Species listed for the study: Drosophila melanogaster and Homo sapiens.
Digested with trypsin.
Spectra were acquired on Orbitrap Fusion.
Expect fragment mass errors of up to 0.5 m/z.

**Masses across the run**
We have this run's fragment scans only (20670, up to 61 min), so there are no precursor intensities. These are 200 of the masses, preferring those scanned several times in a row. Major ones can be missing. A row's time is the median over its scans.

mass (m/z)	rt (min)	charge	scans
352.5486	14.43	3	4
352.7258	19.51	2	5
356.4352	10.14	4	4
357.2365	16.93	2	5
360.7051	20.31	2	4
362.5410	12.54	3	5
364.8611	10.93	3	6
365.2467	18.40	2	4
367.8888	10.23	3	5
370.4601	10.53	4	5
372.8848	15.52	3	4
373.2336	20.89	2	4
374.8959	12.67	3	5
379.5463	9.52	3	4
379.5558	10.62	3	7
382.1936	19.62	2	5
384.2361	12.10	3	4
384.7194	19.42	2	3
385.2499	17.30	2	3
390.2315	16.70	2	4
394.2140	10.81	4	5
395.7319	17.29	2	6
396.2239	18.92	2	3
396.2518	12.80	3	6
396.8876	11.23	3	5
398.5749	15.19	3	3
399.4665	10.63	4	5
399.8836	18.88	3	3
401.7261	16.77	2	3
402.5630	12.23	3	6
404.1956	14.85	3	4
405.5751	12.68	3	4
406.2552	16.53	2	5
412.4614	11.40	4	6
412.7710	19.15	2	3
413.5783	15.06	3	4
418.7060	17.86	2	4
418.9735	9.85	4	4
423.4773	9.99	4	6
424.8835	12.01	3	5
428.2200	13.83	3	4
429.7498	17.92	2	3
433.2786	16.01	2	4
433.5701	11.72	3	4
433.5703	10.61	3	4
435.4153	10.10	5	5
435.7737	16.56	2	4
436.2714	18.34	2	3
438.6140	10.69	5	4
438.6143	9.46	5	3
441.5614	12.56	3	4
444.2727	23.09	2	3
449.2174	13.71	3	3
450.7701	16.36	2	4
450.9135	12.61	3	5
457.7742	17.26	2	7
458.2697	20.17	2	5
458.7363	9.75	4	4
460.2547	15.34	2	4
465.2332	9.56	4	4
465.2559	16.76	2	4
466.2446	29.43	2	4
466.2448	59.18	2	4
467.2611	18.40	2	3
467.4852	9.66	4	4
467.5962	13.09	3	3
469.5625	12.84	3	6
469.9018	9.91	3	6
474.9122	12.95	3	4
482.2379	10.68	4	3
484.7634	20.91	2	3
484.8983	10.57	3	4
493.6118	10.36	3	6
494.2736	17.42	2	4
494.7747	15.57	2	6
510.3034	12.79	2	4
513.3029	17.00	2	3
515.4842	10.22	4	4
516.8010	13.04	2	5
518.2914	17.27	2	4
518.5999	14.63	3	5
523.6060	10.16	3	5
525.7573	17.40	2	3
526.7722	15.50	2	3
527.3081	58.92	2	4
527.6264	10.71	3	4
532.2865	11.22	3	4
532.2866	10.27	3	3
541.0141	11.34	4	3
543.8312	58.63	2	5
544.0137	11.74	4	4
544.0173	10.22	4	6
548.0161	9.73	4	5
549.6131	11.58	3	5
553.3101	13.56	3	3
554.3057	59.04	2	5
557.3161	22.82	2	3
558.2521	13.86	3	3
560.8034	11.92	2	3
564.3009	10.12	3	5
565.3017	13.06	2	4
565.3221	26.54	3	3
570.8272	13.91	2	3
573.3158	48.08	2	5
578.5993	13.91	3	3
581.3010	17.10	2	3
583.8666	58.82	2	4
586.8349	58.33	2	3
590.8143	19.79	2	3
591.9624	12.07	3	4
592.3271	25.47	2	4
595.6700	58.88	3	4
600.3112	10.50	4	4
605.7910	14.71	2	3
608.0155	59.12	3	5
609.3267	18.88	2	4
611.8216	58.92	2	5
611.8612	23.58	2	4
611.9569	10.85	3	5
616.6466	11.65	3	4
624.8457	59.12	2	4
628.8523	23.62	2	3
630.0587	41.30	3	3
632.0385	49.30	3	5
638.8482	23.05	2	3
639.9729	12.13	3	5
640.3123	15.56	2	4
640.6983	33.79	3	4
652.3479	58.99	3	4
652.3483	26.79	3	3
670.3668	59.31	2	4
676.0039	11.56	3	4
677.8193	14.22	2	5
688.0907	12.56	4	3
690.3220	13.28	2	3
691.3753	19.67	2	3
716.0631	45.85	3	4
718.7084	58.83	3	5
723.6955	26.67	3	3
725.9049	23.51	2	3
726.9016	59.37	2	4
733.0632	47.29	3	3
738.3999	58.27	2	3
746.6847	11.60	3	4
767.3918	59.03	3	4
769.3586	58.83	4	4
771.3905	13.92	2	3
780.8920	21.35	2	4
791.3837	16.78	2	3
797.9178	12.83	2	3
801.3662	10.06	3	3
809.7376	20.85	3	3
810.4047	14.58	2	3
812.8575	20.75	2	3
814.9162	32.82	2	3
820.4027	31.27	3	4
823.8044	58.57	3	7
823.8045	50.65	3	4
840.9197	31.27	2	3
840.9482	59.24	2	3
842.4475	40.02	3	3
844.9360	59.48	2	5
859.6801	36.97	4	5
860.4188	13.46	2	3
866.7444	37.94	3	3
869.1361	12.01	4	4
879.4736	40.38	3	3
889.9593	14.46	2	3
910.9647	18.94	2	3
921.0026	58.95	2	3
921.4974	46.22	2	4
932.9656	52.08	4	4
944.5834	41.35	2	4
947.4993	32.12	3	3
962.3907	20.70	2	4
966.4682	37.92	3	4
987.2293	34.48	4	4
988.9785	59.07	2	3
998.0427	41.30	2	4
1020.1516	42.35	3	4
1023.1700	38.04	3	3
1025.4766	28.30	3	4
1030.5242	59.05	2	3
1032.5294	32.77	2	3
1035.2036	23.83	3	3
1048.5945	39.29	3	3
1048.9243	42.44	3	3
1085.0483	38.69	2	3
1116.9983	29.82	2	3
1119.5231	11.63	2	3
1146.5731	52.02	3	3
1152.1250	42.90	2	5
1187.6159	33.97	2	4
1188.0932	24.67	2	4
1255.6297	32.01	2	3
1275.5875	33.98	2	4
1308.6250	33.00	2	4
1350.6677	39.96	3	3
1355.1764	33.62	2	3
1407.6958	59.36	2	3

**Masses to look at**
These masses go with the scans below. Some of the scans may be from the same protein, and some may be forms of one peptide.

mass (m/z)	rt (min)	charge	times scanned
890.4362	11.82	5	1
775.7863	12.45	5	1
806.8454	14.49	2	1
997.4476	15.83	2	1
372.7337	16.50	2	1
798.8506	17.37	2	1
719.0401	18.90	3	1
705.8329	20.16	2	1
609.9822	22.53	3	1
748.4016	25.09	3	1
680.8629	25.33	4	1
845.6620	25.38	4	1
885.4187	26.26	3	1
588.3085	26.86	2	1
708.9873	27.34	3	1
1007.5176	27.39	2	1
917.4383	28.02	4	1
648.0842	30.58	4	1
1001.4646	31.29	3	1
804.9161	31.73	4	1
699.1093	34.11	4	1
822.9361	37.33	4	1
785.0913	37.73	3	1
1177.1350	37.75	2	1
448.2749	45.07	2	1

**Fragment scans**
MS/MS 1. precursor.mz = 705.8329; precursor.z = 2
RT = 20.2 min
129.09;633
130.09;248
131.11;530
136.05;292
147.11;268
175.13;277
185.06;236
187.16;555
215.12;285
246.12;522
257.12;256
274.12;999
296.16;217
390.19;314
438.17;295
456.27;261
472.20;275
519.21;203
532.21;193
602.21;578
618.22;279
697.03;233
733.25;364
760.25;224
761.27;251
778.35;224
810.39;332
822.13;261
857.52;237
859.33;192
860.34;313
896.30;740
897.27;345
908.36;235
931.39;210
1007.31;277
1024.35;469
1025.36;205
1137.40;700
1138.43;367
Leading candidate: LC(cam)LQYDVEGGEK
Match confidence: 99%
Protein: Coatomer subunit epsilon (epsilonCOP, Q9Y0Y5)
Fragment matches:
129.09	y1-H2O+
136.05	immonium Y
147.11	y1+
246.12	a2+
274.12	b2+
390.19	y4+
519.21	y5+
618.22	y6+
697.03	precursor-H2O++
733.25	y7+
896.30	y8+
897.27	y8+ M+1
1007.31	y9-NH3+
1024.35	y9+
1025.36	y9+ M+1
1137.40	y10+
1138.43	y10+ M+1

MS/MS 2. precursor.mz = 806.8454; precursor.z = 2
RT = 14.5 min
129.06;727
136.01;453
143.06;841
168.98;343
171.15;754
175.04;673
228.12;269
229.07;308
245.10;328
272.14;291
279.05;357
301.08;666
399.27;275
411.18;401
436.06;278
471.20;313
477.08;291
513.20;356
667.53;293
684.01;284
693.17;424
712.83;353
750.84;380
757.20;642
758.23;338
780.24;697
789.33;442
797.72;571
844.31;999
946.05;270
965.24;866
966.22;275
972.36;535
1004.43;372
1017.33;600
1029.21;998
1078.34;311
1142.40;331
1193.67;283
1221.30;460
Leading candidate: AVGQDLGQSGSC(cam)MM(ox)R
Match confidence: 50%
Close rivals: AVGQDLGQSGSC(cam)M(ox)MR - 45%
The fragments leave the site open.
Protein: Viking, isoform A (vkg, Q9VMV5)
Fragment matches under the best match:
143.06	a2+
171.15	b2+
175.04	y1+
228.12	b3+
436.06	y3-NH3+
471.20	b5+
693.17	y12++
757.20	y6+
758.23	y6+ M+1
797.72	precursor-H2O++
844.31	y7+
972.36	y8+
1029.21	y9+
1142.40	y10+

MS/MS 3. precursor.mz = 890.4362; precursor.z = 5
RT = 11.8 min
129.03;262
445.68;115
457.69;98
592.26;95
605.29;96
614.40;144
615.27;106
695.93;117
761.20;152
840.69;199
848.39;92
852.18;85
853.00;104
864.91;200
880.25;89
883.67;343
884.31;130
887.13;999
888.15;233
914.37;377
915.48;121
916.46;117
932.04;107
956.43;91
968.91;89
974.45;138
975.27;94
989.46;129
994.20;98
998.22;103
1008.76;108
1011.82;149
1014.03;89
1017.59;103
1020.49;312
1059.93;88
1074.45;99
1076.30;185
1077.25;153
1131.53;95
Leading candidate: REYQQQGVTHYGQQALQHQQQQQQAGQQTKPPKDESNK
Match confidence: 90%
Protein: RNA helicase (mahe, Q9W3M7)
Fragment matches:
129.03	a1+ or y1-H2O+
445.68	b7++
457.69	y8++
592.26	y5+
614.40	b10++
695.93	b11++
761.20	b19+++
887.13	precursor-H2O^5
914.37	y8+
915.48	y8+ M+1
932.04	b23+++
956.43	y17++
989.46	b8+
1008.76	b17++
1020.49	y27+++ or y18++

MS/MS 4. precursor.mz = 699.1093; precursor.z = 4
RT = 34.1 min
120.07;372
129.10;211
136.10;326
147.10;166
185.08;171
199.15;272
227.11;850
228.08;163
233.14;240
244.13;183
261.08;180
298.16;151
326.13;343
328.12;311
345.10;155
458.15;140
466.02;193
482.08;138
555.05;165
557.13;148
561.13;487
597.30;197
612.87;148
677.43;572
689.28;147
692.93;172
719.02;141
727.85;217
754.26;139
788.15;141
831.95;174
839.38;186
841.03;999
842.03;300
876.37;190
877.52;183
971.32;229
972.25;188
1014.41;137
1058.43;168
Leading candidate: (ac)-ALVC(cam)ALTNEVPETPVVSPHSGAVFEK
Match confidence: 90%
Protein: Pre-mRNA-processing factor 19 (Prp19, Q7KLW9)
Fragment matches:
120.07	immonium F
129.10	y1-H2O+
147.10	y1+
199.15	a2+
227.11	b2+
298.16	a3+
326.13	b3+
458.15	a4+
557.13	b5+
561.13	y16+++
677.43	y13++
727.85	y14++
831.95	y16-H2O++
841.03	y16++
971.32	y9+
1014.41	b9+
1058.43	y10+

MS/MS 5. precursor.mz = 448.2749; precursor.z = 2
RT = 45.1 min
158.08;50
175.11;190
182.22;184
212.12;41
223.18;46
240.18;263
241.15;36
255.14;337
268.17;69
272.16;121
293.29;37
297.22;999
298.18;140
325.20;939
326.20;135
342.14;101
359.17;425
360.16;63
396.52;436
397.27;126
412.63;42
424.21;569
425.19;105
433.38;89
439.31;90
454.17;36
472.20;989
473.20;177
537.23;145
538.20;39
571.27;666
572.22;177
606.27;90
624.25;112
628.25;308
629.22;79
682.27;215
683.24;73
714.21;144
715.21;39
Leading candidate: none found

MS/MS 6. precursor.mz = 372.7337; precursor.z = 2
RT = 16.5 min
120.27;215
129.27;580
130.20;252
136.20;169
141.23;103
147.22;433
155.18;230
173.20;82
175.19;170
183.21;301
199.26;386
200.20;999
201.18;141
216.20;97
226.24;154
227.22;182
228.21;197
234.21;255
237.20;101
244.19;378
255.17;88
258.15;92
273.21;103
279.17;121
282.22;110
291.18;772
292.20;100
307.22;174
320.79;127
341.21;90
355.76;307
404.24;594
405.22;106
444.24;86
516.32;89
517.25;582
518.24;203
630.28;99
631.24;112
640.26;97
Leading candidate: NLLIGSK
Match confidence: 95%
Protein: Large ribosomal subunit protein eL28 (RpL28, Q9VZS5) (or a close relative)
Fragment matches:
147.22	y1+
200.20	a2+
216.20	y2-H2O+
228.21	b2+
234.21	y2+
273.21	y3-H2O+
291.18	y3+
341.21	b3+
404.24	y4+
405.22	y4+ M+1
517.25	y5+
518.24	y5+ M+1

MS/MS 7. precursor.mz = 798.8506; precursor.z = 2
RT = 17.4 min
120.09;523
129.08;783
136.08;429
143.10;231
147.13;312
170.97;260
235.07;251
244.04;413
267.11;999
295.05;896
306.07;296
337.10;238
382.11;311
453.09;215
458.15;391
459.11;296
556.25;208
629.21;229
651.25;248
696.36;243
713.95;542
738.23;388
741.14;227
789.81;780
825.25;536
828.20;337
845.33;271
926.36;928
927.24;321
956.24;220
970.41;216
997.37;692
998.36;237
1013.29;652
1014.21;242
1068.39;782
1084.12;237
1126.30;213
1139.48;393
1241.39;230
Leading candidate: AVGQDLGQSGSC(cam)MMR
Match confidence: 99%
Protein: Viking, isoform A (vkg, Q9VMV5)
Fragment matches:
143.10	a2+
170.97	b2+
306.07	y2+
453.09	b5-H2O+
556.25	a6+
713.95	y13++
741.14	y6+
789.81	precursor-H2O++
828.20	y7+
956.24	y8+
1013.29	y9+
1014.21	y9+ M+1
1126.30	y10+
1241.39	y11+

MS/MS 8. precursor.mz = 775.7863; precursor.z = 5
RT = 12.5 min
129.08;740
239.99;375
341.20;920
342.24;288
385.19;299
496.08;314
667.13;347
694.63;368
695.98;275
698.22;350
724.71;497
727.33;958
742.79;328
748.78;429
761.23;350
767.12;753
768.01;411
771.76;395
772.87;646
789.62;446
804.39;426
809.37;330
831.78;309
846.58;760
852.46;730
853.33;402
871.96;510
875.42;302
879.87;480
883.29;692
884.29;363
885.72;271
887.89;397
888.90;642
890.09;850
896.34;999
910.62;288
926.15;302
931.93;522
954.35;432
Compared with scan 3, the neutral mass is about 573.25 Da lighter. The peaks in common include that scan's b11++ and b23+++. Shifted by that mass: scan 3's y8+ to 341.20 (y3+ here).
Leading candidate: REYQQQGVTHYGQQALQHQQQQQQAGQQTKPPK
Match confidence: 90%
Protein: RNA helicase (mahe, Q9W3M7)
Fragment matches:
129.08	a1+ or y1-H2O+
341.20	y3+
695.98	b11++
698.22	y6+
724.71	y19+++ or b12++
846.58	b21+++
852.46	b14++
883.29	y8+
884.29	y8+ M+1
887.89	b15++
890.09	b7+
931.93	b23+++
954.35	y9+

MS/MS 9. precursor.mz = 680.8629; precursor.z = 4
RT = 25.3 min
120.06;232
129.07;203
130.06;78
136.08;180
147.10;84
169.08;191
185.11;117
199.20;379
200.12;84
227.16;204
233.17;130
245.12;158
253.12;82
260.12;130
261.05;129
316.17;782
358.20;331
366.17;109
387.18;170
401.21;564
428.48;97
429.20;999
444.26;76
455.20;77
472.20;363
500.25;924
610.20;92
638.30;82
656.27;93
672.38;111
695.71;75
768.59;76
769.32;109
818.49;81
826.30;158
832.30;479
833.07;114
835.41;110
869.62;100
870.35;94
Leading candidate: ILTGGNDKNATVFNKDTEQMVAILK
Match confidence: 90%
Protein: Pre-mRNA-processing factor 19 (Prp19, Q7KLW9)
Fragment matches:
120.06	immonium F
129.07	y1-H2O+
147.10	y1+
199.20	a2+
227.16	b2+
260.12	y2+
444.26	y4+
638.30	y11++
695.71	y12++
769.32	y13++
818.49	y14++
832.30	y23+++

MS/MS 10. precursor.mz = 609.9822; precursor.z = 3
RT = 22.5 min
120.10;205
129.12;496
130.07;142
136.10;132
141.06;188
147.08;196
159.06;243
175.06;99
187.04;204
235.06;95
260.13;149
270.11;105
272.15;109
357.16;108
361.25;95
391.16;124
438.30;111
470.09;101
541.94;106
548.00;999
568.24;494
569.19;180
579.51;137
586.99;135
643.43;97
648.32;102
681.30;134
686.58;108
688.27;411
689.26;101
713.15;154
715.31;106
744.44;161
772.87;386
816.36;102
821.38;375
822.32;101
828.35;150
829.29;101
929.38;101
Leading candidate: GEPGDSLSGVLKPDDTLK
Match confidence: 99%
Protein: Viking, isoform A (vkg, Q9VMV5)
Fragment matches:
129.12	y1-H2O+
147.08	y1+
159.06	a2+
187.04	b2+
260.13	y2+
361.25	y3+
548.00	y16+++
586.99	y11++
643.43	y12++
688.27	y6+
689.26	y6+ M+1
715.31	a8+
744.44	y14++
772.87	y15++
816.36	y7+
821.38	y16++
929.38	y8+

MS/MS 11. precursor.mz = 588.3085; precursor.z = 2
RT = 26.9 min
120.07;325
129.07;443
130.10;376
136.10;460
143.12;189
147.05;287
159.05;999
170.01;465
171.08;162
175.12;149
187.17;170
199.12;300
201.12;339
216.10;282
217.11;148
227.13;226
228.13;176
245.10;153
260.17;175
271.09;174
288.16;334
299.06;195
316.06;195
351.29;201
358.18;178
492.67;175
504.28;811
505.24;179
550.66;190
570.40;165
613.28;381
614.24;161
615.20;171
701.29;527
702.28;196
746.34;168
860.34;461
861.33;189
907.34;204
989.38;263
Leading candidate: WENLEPFLK
Match confidence: 99%
Protein: RNA helicase (mahe, Q9W3M7)
Fragment matches:
120.07	immonium F
129.07	y1-H2O+
147.05	y1+
260.17	y2+
288.16	a2+
299.06	b2-NH3+
316.06	b2+
504.28	y4+
505.24	y4+ M+1
615.20	y5-H2O+
746.34	y6+
860.34	y7+
861.33	y7+ M+1
989.38	y8+

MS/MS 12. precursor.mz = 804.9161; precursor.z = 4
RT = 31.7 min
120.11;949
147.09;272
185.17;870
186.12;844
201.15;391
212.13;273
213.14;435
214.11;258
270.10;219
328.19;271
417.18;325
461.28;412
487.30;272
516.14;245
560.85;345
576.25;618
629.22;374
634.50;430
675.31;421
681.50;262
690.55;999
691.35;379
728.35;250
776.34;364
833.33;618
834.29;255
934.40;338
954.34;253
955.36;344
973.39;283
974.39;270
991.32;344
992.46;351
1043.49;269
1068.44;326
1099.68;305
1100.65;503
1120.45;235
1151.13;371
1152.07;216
Leading candidate: VIDTAEVGLTTAQFHPDGLIFGTGTVDSQVK
Match confidence: 90%
Protein: Pre-mRNA-processing factor 19 (Prp19, Q7KLW9)
Fragment matches:
120.11	immonium F
147.09	y1+
185.17	a2+
213.14	b2+
328.19	b3+
417.18	y8++
461.28	y4+
576.25	y5+
629.22	b6+
675.31	y6+
728.35	b7+
776.34	y7+
833.33	y8+
834.29	y8+ M+1
934.40	y9+
973.39	y10-H2O+
991.32	y10+
1100.65	b11+ or y21-H2O++
1120.45	y11-H2O+

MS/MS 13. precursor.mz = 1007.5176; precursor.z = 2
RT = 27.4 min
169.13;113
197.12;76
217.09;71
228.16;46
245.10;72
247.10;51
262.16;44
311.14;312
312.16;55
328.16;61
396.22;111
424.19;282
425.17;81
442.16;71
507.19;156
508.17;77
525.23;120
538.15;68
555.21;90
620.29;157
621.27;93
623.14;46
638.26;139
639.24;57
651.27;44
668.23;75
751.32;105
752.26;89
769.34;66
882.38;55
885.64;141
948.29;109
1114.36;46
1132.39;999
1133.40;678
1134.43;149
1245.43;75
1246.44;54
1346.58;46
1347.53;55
Leading candidate: IMPVNITLPSPAGSASSESR
Match confidence: 90%
Protein: Transcription initiation factor IIA subunit 1 (TfIIA-L, P52654)
Fragment matches:
217.09	a2+
262.16	y2+
538.15	b5-NH3+
555.21	b5+
623.14	y13++
651.27	b6-NH3+
668.23	b6+
751.32	b7-H2O+
769.34	b7+
882.38	b8+
885.64	y18++
948.29	y10+
1114.36	y12-H2O+
1132.39	y12+
1133.40	y12+ M+1
1245.43	y13+
1246.44	y13+ M+1
1346.58	y14+

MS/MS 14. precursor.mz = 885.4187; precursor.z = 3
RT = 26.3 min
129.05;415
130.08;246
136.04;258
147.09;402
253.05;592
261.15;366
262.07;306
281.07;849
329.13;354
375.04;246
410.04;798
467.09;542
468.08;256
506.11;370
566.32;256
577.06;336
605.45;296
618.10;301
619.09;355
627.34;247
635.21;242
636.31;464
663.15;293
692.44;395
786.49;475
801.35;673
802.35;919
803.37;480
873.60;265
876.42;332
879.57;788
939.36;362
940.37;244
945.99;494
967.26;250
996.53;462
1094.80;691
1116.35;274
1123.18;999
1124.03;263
Leading candidate: C(pyrocam)HEGPVTGLSLHPTGDYLLSTSSDK
Match confidence: 40%
Protein: Pre-mRNA-processing factor 19 (Prp19, Q7KLW9), if the peptide is right
Fragment matches:
129.05	y1-H2O+
136.04	immonium Y
147.09	y1+
253.05	a2+
262.07	y2+
281.07	b2+
410.04	b3+
467.09	b4+
627.34	b12-H2O++
636.31	b12++
663.15	b6+
692.44	y13++
879.57	precursor-H2O+++
945.99	y18++
996.53	y19++
1094.80	y21++
1123.18	y22++

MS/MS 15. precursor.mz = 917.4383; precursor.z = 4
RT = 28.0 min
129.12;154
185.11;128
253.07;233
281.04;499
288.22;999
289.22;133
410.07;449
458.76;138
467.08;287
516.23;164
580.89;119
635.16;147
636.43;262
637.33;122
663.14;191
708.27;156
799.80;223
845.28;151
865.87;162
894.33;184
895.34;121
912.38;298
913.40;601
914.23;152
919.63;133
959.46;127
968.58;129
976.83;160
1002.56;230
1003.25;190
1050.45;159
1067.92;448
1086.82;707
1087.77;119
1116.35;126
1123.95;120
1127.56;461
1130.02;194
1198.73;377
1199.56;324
Leading candidate: C(pyrocam)HEGPVTGLSLHPTGDYLLSTSSDKHWAFSDIR
Match confidence: 40%
Protein: Pre-mRNA-processing factor 19 (Prp19, Q7KLW9), if the peptide is right
Fragment matches:
253.07	a2+
281.04	b2+
288.22	y2+
410.07	b3+
467.08	b4+
516.23	y8++
635.16	a6+
636.43	b12++
663.14	b6+
708.27	y6+
845.28	y22+++
894.33	y7+
895.34	y7+ M+1
959.46	b18++
968.58	y26+++
1003.25	b10-H2O+
1050.45	b20-H2O++
1067.92	y29+++
1086.82	y30+++
1116.35	b11-H2O+
1127.56	b31+++
1198.73	y21++

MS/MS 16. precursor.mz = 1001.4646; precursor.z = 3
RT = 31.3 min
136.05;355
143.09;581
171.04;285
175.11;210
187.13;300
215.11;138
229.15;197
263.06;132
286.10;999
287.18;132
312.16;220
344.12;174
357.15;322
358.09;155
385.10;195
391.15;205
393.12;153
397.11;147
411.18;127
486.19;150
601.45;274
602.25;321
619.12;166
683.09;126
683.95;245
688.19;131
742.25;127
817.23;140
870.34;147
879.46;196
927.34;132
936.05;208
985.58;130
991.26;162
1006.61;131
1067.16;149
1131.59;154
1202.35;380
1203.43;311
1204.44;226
Leading candidate: GLDVEDLQYVINYDYPNSSENYVHR
Match confidence: 99%
Protein: RNA helicase (mahe, Q9W3M7)
Fragment matches:
136.05	immonium Y
143.09	a2+
171.04	b2+
175.11	y1+
286.10	b3+
312.16	y2+
357.15	a4+
385.10	b4+
393.12	y3-H2O+
411.18	y3+
486.19	a5+
602.25	y10++
688.19	y5+
742.25	b7+
817.23	y6+
870.34	b8+
879.46	y14++
927.34	y15-NH3++ or y15-H2O++
936.05	y15++
985.58	y16++
991.26	y8+
1006.61	b17++
1067.16	y17++
1202.35	y10+
1203.43	y10+ M+1

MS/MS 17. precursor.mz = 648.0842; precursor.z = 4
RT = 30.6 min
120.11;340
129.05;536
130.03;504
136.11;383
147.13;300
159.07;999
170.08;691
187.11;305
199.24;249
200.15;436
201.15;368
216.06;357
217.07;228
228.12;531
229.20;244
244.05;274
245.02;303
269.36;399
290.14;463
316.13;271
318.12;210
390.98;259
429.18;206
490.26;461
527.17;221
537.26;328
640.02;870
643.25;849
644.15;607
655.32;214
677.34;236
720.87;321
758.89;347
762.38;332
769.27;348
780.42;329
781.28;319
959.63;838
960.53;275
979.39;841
Leading candidate: WENLEPFLKDFYNIHPNTLAK
Match confidence: 90%
Protein: RNA helicase (mahe, Q9W3M7)
Fragment matches:
120.11	immonium F
129.05	y1-H2O+
136.11	immonium Y
147.13	y1+
159.07	immonium W
200.15	y2-H2O+
316.13	b2+
390.98	y10+++ or y7++
640.02	y16+++
643.25	y6+
655.32	b5-NH3+
677.34	y17-H2O+++ or y17-NH3+++
720.87	y18+++
758.89	y19+++
769.27	b6+
780.42	y7+
959.63	y16++

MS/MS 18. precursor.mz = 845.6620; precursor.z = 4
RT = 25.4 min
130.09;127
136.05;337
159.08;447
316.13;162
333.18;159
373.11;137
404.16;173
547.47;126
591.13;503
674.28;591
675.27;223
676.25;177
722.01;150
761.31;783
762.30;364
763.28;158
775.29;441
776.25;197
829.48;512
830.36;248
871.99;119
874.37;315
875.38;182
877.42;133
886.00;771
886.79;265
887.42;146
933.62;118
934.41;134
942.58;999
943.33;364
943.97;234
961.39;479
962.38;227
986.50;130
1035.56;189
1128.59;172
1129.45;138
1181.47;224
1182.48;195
Leading candidate: HSQSVHVPQC(cam)PANTNLLWEGYSLSGNVAASR
Match confidence: 99%
Protein: Viking, isoform A (vkg, Q9VMV5)
Fragment matches:
136.05	immonium Y
159.08	immonium W
316.13	y3-NH3+
333.18	y3+
404.16	y4+
591.13	b16+++ or y12++
674.28	y7+
675.27	y7+ M+1
722.01	b13++
761.31	y8+
762.30	y8+ M+1
775.29	b7+
776.25	b7+ M+1
829.48	b15++
874.37	y9+
875.38	y9+ M+1
886.00	b16++
933.62	b17-H2O++
942.58	b17++
961.39	y10+
962.38	y10+ M+1
1035.56	b18++
1128.59	b20++
1181.47	y12+
1182.48	y12+ M+1

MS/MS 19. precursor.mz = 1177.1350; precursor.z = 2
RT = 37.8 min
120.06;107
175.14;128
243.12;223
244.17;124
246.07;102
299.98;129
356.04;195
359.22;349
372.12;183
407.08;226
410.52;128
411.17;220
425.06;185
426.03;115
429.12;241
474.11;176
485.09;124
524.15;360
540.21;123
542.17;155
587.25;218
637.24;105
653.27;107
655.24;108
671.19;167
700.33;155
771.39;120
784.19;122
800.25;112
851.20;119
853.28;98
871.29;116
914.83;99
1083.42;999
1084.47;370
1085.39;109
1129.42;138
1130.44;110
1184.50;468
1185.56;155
Leading candidate: ELISVLEEAGQTPSQALLDLAR
Match confidence: 99%
Protein: RNA helicase (mahe, Q9W3M7)
Fragment matches:
175.14	y1+
243.12	b2+
246.07	y2+
356.04	b3+
359.22	y3+
425.06	b4-H2O+
474.11	y4+
524.15	b5-H2O+
542.17	b5+
587.25	y5+
637.24	b6-H2O+
655.24	b6+
700.33	y6+
771.39	y7+
784.19	b7+
1083.42	y10+
1084.47	y10+ M+1
1184.50	y11+
1185.56	y11+ M+1

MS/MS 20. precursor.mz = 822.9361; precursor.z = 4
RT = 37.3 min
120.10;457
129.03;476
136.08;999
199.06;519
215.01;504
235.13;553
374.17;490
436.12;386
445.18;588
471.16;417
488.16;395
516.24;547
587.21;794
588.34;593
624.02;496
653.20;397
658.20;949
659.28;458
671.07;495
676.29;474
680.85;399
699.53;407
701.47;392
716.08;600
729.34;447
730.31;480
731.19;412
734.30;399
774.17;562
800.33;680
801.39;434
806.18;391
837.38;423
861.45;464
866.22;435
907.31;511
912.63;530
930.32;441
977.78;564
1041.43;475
Leading candidate: YVPSAAVTSSLVQYTPANSPTIAAVAAAAAAAAGR
Match confidence: 90%
Protein: RNA helicase (mahe, Q9W3M7)
Fragment matches:
136.08	immonium Y
235.13	a2+
374.17	y4+
445.18	y5+
516.24	y6+
587.21	y7+
658.20	y8+
659.28	y8+ M+1
729.34	y9+
800.33	y10+
801.39	y10+ M+1
861.45	y20++
1041.43	y13+

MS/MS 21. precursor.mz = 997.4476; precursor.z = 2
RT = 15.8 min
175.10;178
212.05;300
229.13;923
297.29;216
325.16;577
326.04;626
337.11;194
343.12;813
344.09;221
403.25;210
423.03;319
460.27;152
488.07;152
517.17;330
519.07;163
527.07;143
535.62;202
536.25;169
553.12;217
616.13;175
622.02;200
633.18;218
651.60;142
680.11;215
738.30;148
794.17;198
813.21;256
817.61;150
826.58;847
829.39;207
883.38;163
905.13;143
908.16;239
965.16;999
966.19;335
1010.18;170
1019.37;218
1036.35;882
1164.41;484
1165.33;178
Leading candidate: NNNPLNYQAGNNYNNNR
Match confidence: 99%
Protein: RNA helicase (mahe, Q9W3M7)
Fragment matches:
175.10	y1+
212.05	b2-NH3+
229.13	b2+
325.16	b3-H2O+
326.04	b3-NH3+
343.12	b3+
403.25	y3+
423.03	b4-NH3+
517.17	y4+
536.25	b5-NH3+
553.12	b5+
680.11	y5+
794.17	y6+
813.21	b7-NH3+
826.58	y14++
883.38	y15++
908.16	y7+
965.16	y8+
966.19	y8+ M+1
1019.37	y9-NH3+
1036.35	y9+
1164.41	y10+
1165.33	y10+ M+1

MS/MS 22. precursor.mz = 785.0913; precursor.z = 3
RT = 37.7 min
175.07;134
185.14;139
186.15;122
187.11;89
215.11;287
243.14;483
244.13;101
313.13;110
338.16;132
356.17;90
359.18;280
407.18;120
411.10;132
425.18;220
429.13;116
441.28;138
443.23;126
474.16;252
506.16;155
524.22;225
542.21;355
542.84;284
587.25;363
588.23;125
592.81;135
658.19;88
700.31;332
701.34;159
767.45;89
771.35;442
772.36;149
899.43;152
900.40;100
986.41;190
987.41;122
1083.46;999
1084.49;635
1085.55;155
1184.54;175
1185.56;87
Same neutral mass as scan 19, in a different charge state and at about the same time. Recurring here: that scan's y1+, y3+, y4+, y5+, y6+, y7+, y10+ and y11+.
Leading candidate: ELISVLEEAGQTPSQALLDLAR
Match confidence: 99%
Protein: RNA helicase (mahe, Q9W3M7)
Fragment matches:
175.07	y1+
215.11	a2+
243.14	b2+
338.16	b3-H2O+
356.17	b3+
359.18	y3+
425.18	b4-H2O+
443.23	b4+
474.16	y4+
524.22	b5-H2O+
542.21	b5+
587.25	y5+
588.23	y5+ M+1
592.81	y11++
700.31	y6+
701.34	y6+ M+1
771.35	y7+
772.36	y7+ M+1
899.43	y8+
900.40	y8+ M+1
986.41	y9+
987.41	y9+ M+1
1083.46	y10+
1084.49	y10+ M+1
1184.54	y11+
1185.56	y11+ M+1

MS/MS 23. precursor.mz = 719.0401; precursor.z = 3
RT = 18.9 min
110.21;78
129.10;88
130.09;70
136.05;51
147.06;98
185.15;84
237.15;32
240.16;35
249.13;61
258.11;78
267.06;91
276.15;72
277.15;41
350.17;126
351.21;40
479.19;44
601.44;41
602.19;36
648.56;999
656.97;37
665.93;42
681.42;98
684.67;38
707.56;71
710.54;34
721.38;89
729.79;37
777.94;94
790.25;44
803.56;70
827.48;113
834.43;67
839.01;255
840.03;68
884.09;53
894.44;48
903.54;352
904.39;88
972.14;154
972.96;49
Leading candidate: LVHEAFEQPSRTEELLEK
Match confidence: 99%
Protein: Coatomer subunit epsilon (epsilonCOP, Q9Y0Y5)
Fragment matches:
110.21	immonium H
129.10	y1-H2O+
147.06	y1+
185.15	a2+
240.16	b4++
258.11	y2-H2O+
276.15	y2+
350.17	b3+
351.21	b3+ M+1
479.19	b4+
601.44	y10++
681.42	y17+++
729.79	y12++
803.56	y13++
827.48	b14++
839.01	y14++
884.09	b15++
894.44	y15-H2O++
903.54	y15++
972.14	y16++

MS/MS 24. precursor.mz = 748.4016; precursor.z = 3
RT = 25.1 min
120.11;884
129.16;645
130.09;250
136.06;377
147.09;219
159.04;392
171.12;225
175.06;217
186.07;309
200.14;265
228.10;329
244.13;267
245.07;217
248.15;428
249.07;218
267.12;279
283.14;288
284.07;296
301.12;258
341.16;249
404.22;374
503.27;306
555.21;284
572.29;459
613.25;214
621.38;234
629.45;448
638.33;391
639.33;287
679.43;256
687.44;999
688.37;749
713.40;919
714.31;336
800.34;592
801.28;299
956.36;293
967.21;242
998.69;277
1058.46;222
Leading candidate: QGFTKPTAIQSQGWPIALSGR
Match confidence: 90%
Protein: RNA helicase (mahe, Q9W3M7)
Fragment matches:
120.11	immonium F
159.04	immonium W
175.06	y1+
186.07	b2+
301.12	y3-H2O+
503.27	y5+
713.40	y7+
714.31	y7+ M+1
956.36	y9+ or y18++
1058.46	y20++

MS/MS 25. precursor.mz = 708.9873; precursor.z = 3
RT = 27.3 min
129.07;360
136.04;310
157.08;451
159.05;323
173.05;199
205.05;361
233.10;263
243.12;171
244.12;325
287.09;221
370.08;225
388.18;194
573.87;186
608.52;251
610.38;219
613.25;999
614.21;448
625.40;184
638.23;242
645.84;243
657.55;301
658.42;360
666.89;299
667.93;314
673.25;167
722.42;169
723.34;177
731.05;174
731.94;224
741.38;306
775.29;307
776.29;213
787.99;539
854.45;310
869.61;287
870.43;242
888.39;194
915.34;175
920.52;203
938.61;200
Leading candidate: TMQDEWDALM(ox)IHSFTQR
Match confidence: 90%
Protein: Pre-mRNA-processing factor 19 (Prp19, Q7KLW9)
Fragment matches:
157.08	y1-H2O+
159.05	immonium W
205.05	a2+
233.10	b2+
388.18	y6++
610.38	y10++ or b10-H2O++
638.23	y5+
666.89	b11-H2O++
667.93	y11++
775.29	y6+
787.99	b13++
888.39	y7+

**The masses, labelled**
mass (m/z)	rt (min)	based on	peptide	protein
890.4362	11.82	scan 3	REYQQQGVTHYGQQALQHQQQQQQAGQQTKPPKDESNK	mahe
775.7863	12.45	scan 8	REYQQQGVTHYGQQALQHQQQQQQAGQQTKPPK	mahe
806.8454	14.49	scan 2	AVGQDLGQSGSC(cam)MM(ox)R (site uncertain)	vkg
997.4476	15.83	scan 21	NNNPLNYQAGNNYNNNR	mahe
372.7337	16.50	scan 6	NLLIGSK	RpL28 (or a close relative)
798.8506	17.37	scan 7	AVGQDLGQSGSC(cam)MMR	vkg
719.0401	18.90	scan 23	LVHEAFEQPSRTEELLEK	epsilonCOP
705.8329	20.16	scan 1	LC(cam)LQYDVEGGEK	epsilonCOP
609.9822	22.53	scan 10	GEPGDSLSGVLKPDDTLK	vkg
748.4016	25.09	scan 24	QGFTKPTAIQSQGWPIALSGR	mahe
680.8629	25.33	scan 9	ILTGGNDKNATVFNKDTEQMVAILK	Prp19
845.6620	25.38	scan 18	HSQSVHVPQC(cam)PANTNLLWEGYSLSGNVAASR	vkg
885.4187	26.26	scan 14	C(pyrocam)HEGPVTGLSLHPTGDYLLSTSSDK (only a guess)	Prp19, if the peptide is right
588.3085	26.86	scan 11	WENLEPFLK	mahe
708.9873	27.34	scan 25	TMQDEWDALM(ox)IHSFTQR	Prp19
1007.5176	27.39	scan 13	IMPVNITLPSPAGSASSESR	TfIIA-L
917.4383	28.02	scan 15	C(pyrocam)HEGPVTGLSLHPTGDYLLSTSSDKHWAFSDIR (only a guess)	Prp19, if the peptide is right
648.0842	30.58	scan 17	WENLEPFLKDFYNIHPNTLAK	mahe
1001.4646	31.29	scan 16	GLDVEDLQYVINYDYPNSSENYVHR	mahe
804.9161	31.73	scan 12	VIDTAEVGLTTAQFHPDGLIFGTGTVDSQVK	Prp19
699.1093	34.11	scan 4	(ac)-ALVC(cam)ALTNEVPETPVVSPHSGAVFEK	Prp19
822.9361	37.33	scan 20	YVPSAAVTSSLVQYTPANSPTIAAVAAAAAAAAGR	mahe
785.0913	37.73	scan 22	ELISVLEEAGQTPSQALLDLAR	mahe
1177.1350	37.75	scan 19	ELISVLEEAGQTPSQALLDLAR	mahe
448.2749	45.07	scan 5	not assigned	-

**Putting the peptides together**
- Scans 1 and 23: 2 peptides of Coatomer subunit epsilon (epsilonCOP, Q9Y0Y5). These scans cover residues 78-95 and 291-302 of its 306 residues.
- Scans 2, 7, 10 and 18: 3 peptides of Viking, isoform A (vkg, Q9VMV5). These scans cover residues 235-252 and 1521-1566 of its 1940 residues.
- Scans 3, 8, 11, 16, 17, 19, 20, 21, 22 and 24: 9 peptides of RNA helicase (mahe, Q9W3M7). These scans cover residues 191-211, 255-275, 554-578, 605-626, 661-677 and 806-878 of its 945 residues.
- Scans 4, 9, 12 and 25: 4 peptides of Pre-mRNA-processing factor 19 (Prp19, Q7KLW9). These scans cover residues 2-27, 77-93, 238-262 and 345-375 of its 505 residues. Scans 14 and 15 may belong here too.